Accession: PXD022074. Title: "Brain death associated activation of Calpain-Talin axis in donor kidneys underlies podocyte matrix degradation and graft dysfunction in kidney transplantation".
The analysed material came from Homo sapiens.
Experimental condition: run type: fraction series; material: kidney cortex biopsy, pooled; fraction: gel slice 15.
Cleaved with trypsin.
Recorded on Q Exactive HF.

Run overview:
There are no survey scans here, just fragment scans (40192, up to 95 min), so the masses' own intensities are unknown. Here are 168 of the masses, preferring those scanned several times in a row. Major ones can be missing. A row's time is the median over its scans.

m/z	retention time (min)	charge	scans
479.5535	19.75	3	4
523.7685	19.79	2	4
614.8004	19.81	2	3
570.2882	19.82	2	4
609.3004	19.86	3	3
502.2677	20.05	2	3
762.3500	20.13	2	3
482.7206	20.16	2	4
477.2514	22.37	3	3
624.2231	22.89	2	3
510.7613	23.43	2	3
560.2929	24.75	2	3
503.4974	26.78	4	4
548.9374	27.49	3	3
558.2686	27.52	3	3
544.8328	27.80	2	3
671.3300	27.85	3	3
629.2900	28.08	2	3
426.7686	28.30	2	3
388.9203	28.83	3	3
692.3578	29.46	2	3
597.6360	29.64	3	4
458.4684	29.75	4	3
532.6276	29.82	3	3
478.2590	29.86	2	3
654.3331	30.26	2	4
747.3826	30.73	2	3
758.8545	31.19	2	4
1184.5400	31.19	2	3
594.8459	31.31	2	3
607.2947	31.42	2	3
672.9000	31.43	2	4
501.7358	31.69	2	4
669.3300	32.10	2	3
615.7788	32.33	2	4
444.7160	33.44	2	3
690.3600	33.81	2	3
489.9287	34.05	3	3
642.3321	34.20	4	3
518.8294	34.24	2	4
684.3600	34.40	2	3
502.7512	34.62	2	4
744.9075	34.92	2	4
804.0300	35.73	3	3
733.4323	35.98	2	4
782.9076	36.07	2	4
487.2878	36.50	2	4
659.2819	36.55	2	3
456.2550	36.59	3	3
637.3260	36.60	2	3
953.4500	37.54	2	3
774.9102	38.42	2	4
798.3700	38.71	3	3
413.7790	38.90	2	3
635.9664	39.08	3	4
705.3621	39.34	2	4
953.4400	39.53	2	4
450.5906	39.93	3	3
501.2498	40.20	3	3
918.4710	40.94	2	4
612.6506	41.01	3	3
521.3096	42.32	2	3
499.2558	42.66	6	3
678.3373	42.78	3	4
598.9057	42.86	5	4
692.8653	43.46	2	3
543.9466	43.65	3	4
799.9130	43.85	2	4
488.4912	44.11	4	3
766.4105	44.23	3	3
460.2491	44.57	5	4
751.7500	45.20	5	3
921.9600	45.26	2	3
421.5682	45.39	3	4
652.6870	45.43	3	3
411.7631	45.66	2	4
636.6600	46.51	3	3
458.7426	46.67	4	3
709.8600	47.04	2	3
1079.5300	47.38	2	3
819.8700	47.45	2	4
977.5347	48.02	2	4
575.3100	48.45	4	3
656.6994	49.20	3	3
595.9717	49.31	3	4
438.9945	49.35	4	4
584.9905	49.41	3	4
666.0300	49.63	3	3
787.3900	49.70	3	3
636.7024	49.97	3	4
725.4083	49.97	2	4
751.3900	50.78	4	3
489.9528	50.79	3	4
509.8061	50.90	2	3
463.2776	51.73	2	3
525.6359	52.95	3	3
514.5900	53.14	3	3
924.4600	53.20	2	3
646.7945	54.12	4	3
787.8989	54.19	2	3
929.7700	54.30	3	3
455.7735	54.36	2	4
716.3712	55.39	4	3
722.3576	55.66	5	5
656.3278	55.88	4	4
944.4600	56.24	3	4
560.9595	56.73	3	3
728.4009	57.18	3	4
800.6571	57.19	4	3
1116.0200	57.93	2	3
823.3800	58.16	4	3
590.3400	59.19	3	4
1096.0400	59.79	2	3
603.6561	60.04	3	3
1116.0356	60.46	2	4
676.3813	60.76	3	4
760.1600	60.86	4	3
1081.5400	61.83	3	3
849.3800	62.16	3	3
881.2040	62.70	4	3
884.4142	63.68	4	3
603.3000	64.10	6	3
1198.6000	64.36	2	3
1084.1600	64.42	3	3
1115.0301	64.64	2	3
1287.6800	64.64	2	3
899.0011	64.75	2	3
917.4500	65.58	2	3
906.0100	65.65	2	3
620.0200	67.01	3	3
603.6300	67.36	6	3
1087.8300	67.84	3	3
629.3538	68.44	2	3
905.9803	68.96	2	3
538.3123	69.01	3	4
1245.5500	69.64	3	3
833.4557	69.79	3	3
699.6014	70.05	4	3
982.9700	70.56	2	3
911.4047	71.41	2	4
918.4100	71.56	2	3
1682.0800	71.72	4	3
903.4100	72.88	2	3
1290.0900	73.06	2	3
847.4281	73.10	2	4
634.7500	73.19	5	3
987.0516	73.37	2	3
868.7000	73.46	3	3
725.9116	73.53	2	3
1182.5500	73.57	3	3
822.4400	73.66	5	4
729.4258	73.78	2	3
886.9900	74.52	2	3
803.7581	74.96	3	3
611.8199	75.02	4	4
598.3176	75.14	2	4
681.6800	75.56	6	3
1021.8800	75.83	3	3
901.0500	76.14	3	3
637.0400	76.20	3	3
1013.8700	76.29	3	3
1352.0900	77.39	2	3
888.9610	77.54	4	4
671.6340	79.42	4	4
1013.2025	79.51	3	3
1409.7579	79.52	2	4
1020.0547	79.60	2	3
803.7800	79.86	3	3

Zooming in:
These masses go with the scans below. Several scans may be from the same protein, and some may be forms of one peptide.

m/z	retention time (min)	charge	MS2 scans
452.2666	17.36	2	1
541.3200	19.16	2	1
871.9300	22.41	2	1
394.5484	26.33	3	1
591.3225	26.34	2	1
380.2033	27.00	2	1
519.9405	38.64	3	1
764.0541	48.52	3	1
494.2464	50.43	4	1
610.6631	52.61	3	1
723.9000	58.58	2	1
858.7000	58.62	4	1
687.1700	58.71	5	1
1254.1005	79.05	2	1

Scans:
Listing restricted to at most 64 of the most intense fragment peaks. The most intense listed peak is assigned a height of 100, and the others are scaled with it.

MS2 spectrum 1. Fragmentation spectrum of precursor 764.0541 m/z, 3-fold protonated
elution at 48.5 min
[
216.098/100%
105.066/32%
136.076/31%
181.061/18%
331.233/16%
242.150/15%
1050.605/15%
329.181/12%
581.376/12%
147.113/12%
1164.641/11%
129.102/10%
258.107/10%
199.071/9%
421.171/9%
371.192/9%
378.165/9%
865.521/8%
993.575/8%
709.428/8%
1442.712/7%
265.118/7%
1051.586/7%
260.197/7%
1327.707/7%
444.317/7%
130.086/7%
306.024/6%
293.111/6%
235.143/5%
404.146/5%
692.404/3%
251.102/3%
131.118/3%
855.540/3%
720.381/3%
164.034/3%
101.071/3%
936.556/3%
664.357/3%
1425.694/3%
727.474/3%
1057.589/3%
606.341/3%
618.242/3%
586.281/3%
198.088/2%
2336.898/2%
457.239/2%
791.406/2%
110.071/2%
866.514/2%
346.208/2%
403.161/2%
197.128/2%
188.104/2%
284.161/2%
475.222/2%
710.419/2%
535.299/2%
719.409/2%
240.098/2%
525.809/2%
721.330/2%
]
Interpreted peaks:
147.113 y1+
260.197 y2+
331.233 y3+
444.317 y4+
581.376 y5+
709.428 y6+
865.521 y8+
936.556 y9+
993.575 y10+
1050.605 y11+
525.809 y11++
1164.641 y12+
1327.707 y13+
664.357 y13++
1442.712 y14+
216.098 b2+
329.181 b3+
457.239 b4+
586.281 b5+
129.102 y1-H2O+
130.086 y1-NH3+
692.404 y6-NH3+
1425.694 y14-NH3+
198.088 b2-H2O+
199.071 b2-NH3+
188.104 a2+
240.098 int QE-H2O
242.150 int QI
258.107 int QE
265.118 int EY-CO
293.111 int EY
371.192 int IQE
378.165 int YVD
403.161 int QEY-H2O
421.171 int QEY
101.071 imm. Q
110.071 imm. H
136.076 imm. Y
Hits: {"SQIQEYVDYNGGAGVQHIALK": "99%"}
Source protein: 4-hydroxyphenylpyruvate dioxygenase (HPD, P32754)

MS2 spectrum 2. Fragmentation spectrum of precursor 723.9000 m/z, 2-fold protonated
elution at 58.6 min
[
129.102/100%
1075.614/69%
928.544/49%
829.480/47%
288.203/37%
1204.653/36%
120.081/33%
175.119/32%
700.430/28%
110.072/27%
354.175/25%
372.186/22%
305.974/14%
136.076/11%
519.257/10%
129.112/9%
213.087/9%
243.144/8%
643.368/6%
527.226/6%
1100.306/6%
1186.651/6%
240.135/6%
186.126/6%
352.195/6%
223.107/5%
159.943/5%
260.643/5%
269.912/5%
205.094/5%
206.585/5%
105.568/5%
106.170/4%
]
Interpreted peaks:
175.119 y1+
288.203 y2+
700.430 y6+
829.480 y7+
928.544 y8+
1075.614 y9+
1204.653 y10+
243.144 b3+
372.186 b4+
519.257 b5+
1186.651 y10-H2O+
354.175 b4-H2O+
120.081 imm. F
129.112 imm. R
Hits: {"GGKEFVEAVLELR": "99%"}
Source protein: Core histone macro-H2A.1 (MACROH2A1, O75367)

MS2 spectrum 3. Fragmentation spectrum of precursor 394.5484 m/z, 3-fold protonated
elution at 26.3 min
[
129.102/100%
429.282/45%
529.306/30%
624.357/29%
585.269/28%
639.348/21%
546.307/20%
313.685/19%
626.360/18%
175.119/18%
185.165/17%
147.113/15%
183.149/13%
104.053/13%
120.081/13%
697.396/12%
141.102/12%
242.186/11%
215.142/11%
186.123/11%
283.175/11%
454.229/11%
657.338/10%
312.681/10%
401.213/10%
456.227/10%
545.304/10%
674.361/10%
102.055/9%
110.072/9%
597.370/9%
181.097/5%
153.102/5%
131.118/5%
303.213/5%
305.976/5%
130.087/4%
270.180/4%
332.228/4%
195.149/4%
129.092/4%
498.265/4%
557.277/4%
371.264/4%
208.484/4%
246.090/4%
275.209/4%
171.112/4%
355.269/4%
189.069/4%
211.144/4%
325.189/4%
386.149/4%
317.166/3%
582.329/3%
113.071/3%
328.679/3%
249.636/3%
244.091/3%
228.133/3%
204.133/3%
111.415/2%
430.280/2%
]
Interpreted peaks:
147.113 y1+
275.209 y2+
332.228 y3+
429.282 y4+
215.142 y4++
597.370 y6+
456.227 b4+
585.269 b5+
129.102 y1-H2O+
130.087 y1-NH3+
557.277 a5+
283.175 int PGK
325.189 int PIN
454.229 int PINE
102.055 imm. E
104.053 imm. M
Hits: {"MPINEPAPGKK": "99%"}
Source protein: 4-hydroxyphenylpyruvate dioxygenase (HPD, P32754)

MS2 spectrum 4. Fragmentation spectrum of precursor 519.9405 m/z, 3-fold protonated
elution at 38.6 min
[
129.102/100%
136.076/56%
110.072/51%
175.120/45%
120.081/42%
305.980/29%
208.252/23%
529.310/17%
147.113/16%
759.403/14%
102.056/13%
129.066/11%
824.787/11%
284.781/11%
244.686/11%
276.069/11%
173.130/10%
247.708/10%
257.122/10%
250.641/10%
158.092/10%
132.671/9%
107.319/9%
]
Interpreted peaks: nothing assigned
Hits: unknown

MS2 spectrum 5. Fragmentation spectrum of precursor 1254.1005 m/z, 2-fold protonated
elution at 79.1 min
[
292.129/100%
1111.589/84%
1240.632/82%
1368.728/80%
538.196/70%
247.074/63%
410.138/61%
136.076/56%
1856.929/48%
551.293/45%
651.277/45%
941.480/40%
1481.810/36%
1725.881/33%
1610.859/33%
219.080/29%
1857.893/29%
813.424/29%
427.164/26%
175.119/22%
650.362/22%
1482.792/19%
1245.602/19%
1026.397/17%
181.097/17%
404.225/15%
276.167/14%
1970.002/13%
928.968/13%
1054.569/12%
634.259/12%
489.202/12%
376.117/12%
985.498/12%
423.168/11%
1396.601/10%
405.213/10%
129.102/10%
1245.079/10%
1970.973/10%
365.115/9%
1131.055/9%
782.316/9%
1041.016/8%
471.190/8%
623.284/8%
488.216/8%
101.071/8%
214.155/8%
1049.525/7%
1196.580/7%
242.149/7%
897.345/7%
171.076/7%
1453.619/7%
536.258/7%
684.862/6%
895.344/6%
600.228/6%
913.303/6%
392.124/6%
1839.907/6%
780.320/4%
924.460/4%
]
Interpreted peaks:
175.119 y1+
276.167 y2+
404.225 y3+
551.293 y4+
650.362 y5+
813.424 y6+
941.480 y7+
1054.569 y8+
1111.589 y9+
1240.632 y10+
1368.728 y11+
684.862 y11++
1481.810 y12+
1610.859 y13+
1725.881 y14+
1856.929 y15+
928.968 y15++
1970.002 y16+
985.498 y16++
1049.525 y17++
1131.055 y18++
1196.580 y19++
247.074 b2+
410.138 b3+
538.196 b4+
651.277 b5+
782.316 b6+
897.345 b7+
1026.397 b8+
1396.601 b11+
1453.619 b12+
924.460 y7-NH3+
1839.907 y15-NH3+
1041.016 y17-NH3++
392.124 b3-H2O+
634.259 b5-NH3+
219.080 a2+
623.284 a5+
1245.079 parent-H2O++
1245.602 parent-NH3++
214.155 int QI-CO
242.149 int QI
292.129 int YQ
376.117 int MDE
405.213 int YQI
423.168 int MYQ
488.216 int QIMD
489.202 int IMDE
101.071 imm. Q
136.076 imm. Y
Hits: {"DMYQIMDEIKEGIQYVFQTR": "99%"}
Source protein: Alanine--glyoxylate aminotransferase (AGXT, P21549)

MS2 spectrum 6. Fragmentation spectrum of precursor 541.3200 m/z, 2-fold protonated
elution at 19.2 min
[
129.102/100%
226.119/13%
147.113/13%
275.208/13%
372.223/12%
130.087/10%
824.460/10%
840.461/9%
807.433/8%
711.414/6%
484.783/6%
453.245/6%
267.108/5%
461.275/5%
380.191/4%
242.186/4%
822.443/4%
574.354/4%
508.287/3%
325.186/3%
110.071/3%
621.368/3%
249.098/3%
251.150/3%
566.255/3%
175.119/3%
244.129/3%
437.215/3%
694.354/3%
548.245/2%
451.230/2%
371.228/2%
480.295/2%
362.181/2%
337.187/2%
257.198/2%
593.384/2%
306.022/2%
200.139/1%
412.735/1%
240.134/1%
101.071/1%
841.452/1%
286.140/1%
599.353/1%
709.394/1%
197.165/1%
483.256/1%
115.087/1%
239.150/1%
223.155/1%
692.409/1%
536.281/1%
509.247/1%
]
Interpreted peaks:
147.113 y1+
275.208 y2+
461.275 y4+
574.354 y5+
711.414 y6+
840.461 y7+
484.783 y8++
242.186 b2+
371.228 b3+
508.287 b4+
621.368 b5+
692.409 b6+
807.433 b7+
129.102 y1-H2O+
130.087 y1-NH3+
257.198 y2-H2O+
372.223 y3-H2O+
822.443 y7-H2O+
480.295 a4+
362.181 int EHI-H2O
380.191 int EHI
437.215 int HIAD
451.230 int EHIA
110.071 imm. H
Hits: {"LKEHIADKK": "99%"}
Source protein: Glycerol-3-phosphate acyltransferase 3 (GPAT3, Q53EU6)

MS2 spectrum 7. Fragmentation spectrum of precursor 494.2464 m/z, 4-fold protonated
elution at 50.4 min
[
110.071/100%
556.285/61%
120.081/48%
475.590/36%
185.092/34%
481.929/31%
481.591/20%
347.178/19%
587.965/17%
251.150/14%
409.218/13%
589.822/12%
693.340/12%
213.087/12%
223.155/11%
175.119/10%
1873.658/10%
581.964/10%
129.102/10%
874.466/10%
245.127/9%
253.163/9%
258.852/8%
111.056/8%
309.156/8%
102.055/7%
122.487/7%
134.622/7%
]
Interpreted peaks:
175.119 y1+
409.218 y3+
556.285 y4+
693.340 y5+
347.178 y5++
481.591 y11+++
587.965 y14+++
213.087 b2+
245.127 y2-NH3+
185.092 a2+
102.055 imm. E
110.071 imm. H
120.081 imm. F
481.929 y11+++ isotope
Hits: {"DPGFDLRLEHTHFFSR": "90%"}
Source protein: Ester hydrolase C11orf54 (C11orf54, Q9H0W9)

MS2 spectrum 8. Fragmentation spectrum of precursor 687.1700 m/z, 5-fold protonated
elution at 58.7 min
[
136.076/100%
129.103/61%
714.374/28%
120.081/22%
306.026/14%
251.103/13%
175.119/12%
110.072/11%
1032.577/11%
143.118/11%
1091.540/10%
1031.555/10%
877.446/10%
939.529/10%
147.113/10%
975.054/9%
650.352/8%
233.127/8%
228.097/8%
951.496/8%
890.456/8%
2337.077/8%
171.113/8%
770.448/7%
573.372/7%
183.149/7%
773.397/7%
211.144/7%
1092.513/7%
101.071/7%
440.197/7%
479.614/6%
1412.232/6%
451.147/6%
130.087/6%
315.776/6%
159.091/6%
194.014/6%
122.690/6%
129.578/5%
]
Interpreted peaks:
175.119 y1+
573.372 y5+
1031.555 y9+
939.529 y17++
975.054 y18++
714.374 b6+
877.446 b7+
1091.540 b9+
101.071 imm. Q
110.072 imm. H
136.076 imm. Y
Hits: {"KSQIQEYVDYNGGAGVQHIALKTEDIITAIR isolated at M+1": "60%", "KSQIQEYVDYN[+0.9840]GGAGVQHIALKTEDIITAIR": "25%"}
The 1 Da shift has two readings: isotope or deamidation.
Source protein: 4-hydroxyphenylpyruvate dioxygenase (HPD, P32754)

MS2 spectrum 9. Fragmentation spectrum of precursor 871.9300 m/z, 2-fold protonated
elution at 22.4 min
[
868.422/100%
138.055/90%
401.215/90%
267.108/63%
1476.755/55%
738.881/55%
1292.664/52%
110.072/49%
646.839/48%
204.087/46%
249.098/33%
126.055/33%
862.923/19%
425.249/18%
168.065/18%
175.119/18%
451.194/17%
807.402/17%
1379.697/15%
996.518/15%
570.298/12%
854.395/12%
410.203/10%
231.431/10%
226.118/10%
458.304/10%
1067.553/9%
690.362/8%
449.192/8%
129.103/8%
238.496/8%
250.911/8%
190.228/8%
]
Interpreted peaks:
175.119 y1+
570.298 y5+
868.422 y8+
996.518 y9+
1067.553 y10+
1292.664 y12+
646.839 y12++
1379.697 y13+
690.362 y13++
1476.755 y14+
738.881 y14++
807.402 y15++
267.108 b2+
451.194 b4+
249.098 b2-H2O+
862.923 parent-H2O++
226.118 int PQ
410.203 int PSPQ
425.249 int PQAK
110.072 imm. H
Hits: {"[+42.0106]-SHPSPQAKPSNPSNPR": "99%"}
Source protein: Peptidyl-prolyl cis-trans isomerase D (PPID, Q08752)

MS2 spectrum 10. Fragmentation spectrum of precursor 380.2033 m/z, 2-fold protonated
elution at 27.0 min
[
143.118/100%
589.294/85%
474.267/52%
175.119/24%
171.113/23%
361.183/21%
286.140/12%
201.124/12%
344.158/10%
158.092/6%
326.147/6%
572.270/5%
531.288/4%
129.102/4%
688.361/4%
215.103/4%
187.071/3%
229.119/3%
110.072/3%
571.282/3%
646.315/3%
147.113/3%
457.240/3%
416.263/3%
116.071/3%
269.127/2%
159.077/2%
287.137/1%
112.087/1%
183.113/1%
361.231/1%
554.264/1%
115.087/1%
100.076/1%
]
Interpreted peaks:
175.119 y1+
361.183 y3+
474.267 y4+
589.294 y5+
688.361 y6+
171.113 b2+
286.140 b3+
158.092 y1-NH3+
287.137 y2-NH3+
344.158 y3-NH3+
457.240 y4-NH3+
571.282 y5-H2O+
572.270 y5-NH3+
143.118 a2+
159.077 int GE-CO
187.071 int GE
201.124 int DI-CO
215.103 int VD
229.119 int DI
112.087 imm. R-NH3
Hits: {"AVDIGER": "99%"}
Source protein: Alanine--glyoxylate aminotransferase (AGXT, P21549)

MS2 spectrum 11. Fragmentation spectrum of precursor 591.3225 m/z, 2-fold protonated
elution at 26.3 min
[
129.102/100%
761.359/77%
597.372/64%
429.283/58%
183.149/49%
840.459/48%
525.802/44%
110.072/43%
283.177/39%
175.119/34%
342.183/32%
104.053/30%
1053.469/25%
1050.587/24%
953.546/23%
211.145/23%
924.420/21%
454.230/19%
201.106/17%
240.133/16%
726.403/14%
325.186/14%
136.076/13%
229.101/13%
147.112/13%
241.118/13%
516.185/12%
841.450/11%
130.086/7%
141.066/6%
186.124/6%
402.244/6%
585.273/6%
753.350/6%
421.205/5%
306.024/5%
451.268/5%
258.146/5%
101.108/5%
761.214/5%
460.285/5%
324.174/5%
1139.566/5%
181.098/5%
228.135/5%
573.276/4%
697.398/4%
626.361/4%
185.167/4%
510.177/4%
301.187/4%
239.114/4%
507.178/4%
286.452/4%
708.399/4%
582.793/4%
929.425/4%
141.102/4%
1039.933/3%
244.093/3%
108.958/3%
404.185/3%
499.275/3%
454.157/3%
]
The same neutral mass as scan 3, at another charge and at about the same time. Shared peaks include scan 3's b5+, y1+, y4+ and y6+.
Interpreted peaks:
147.112 y1+
429.283 y4+
597.372 y6+
726.403 y7+
840.459 y8+
953.546 y9+
1050.587 y10+
525.802 y10++
229.101 b2+
342.183 b3+
585.273 b5+
753.350 b7+
129.102 y1-H2O+
130.086 y1-NH3+
708.399 y7-H2O+
324.174 b3-H2O+
201.106 a2+
283.177 int PGK
325.186 int PIN
451.268 int PAPGK
454.230 int PINE
101.108 imm. K
104.053 imm. M
Hits: {"MPINEPAPGKK": "99%"}
Source protein: 4-hydroxyphenylpyruvate dioxygenase (HPD, P32754)

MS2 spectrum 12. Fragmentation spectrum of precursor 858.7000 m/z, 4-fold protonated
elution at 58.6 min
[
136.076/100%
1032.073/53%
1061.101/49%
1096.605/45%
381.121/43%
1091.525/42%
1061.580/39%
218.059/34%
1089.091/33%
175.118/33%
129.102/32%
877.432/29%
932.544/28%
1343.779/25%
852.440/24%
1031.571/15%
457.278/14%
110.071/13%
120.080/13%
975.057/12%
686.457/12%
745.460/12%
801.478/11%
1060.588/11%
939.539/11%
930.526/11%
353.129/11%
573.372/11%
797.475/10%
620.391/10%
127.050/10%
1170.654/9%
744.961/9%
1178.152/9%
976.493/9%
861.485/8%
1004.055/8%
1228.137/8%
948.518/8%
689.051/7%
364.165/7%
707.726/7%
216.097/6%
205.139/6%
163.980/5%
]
Interpreted peaks:
175.118 y1+
573.372 y5+
686.457 y6+
801.478 y7+
930.526 y8+
1031.571 y9+
1343.779 y12+
797.475 y14++
861.485 y15++
939.539 y17++
975.057 y18++
1032.073 y20++
1089.091 y21++
1170.654 y22++
1228.137 y23++
457.278 b4+
877.432 b7+
976.493 b8+
1091.525 b9+
216.097 int SQ
110.071 imm. H
136.076 imm. Y
Hits: {"KSQIQEYVDYNGGAGVQHIALKTEDIITAIR isolated at M+1": "60%", "KSQIQEYVDYN[+0.9840]GGAGVQHIALKTEDIITAIR": "35%"}
The 1 Da shift has two readings: isotope or deamidation.
Source protein: 4-hydroxyphenylpyruvate dioxygenase (HPD, P32754)

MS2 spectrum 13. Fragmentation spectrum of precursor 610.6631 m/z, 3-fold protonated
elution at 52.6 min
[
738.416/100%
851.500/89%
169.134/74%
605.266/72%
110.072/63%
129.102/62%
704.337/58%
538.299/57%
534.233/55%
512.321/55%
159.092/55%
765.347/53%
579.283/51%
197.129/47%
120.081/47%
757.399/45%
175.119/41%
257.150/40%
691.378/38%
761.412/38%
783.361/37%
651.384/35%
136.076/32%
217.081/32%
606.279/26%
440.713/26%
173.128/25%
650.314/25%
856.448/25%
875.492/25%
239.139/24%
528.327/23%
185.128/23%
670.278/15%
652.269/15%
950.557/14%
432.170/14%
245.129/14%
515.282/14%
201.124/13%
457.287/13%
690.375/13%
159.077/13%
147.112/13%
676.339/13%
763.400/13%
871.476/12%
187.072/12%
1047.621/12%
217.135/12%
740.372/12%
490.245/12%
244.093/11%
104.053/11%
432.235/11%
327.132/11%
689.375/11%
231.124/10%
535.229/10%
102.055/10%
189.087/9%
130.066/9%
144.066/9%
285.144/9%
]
Interpreted peaks:
175.119 y1+
538.299 y4+
651.384 y5+
738.416 y6+
851.500 y7+
1047.621 y9+
432.170 b3+
670.278 b5+
783.361 b6+
440.713 b7++
490.245 b8++
652.269 b5-H2O+
765.347 b6-H2O+
104.053 imm. M
110.072 imm. H
136.076 imm. Y
Hits: {"MYHHTIPVISLYSLR": "99%"}
Source protein: Alanine--glyoxylate aminotransferase (AGXT, P21549)

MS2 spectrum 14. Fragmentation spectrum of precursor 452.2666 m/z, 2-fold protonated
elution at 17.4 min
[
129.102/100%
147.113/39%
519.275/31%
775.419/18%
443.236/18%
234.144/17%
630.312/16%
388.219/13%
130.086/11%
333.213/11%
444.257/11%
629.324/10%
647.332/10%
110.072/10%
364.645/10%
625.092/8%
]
Interpreted peaks:
147.113 y1+
234.144 y2+
333.213 y3+
519.275 y5+
647.332 y6+
775.419 y7+
388.219 y7++
129.102 y1-H2O+
130.086 y1-NH3+
629.324 y6-H2O+
630.312 y6-NH3+
Hits: {"KKQGEVSK": "99%"}
Source protein: Core histone macro-H2A.1 (MACROH2A1, O75367)

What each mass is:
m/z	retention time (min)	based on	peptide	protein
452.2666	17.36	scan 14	KKQGEVSK	MACROH2A1
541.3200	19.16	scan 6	LKEHIADKK	GPAT3
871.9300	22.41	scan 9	[+42.0106]-SHPSPQAKPSNPSNPR	PPID
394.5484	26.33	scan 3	MPINEPAPGKK	HPD
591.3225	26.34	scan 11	MPINEPAPGKK	HPD
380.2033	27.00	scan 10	AVDIGER	AGXT
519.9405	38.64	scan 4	unknown	-
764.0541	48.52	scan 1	SQIQEYVDYNGGAGVQHIALK	HPD
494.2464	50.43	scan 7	DPGFDLRLEHTHFFSR	C11orf54
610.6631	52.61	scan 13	MYHHTIPVISLYSLR	AGXT
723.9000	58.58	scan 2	GGKEFVEAVLELR	MACROH2A1
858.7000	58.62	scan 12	KSQIQEYVDYNGGAGVQHIALKTEDIITAIR isolated at M+1 (uncertain)	HPD
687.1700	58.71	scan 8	KSQIQEYVDYNGGAGVQHIALKTEDIITAIR isolated at M+1 (uncertain)	HPD
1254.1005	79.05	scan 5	DMYQIMDEIKEGIQYVFQTR	AGXT

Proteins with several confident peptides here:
- Scans 1, 3, 8, 11 and 12: 3 peptides of 4-hydroxyphenylpyruvate dioxygenase (HPD, P32754). These scans cover residues 238-279 of its 393 residues.
- Scans 2 and 14: 2 peptides of Core histone macro-H2A.1 (MACROH2A1, O75367). These scans cover residues 160-167 and 234-246 of its 369 residues.
- Scans 5, 10 and 13: 3 peptides of Alanine--glyoxylate aminotransferase (AGXT, P21549). These scans cover residues 52-71, 112-118 and 259-273 of its 392 residues.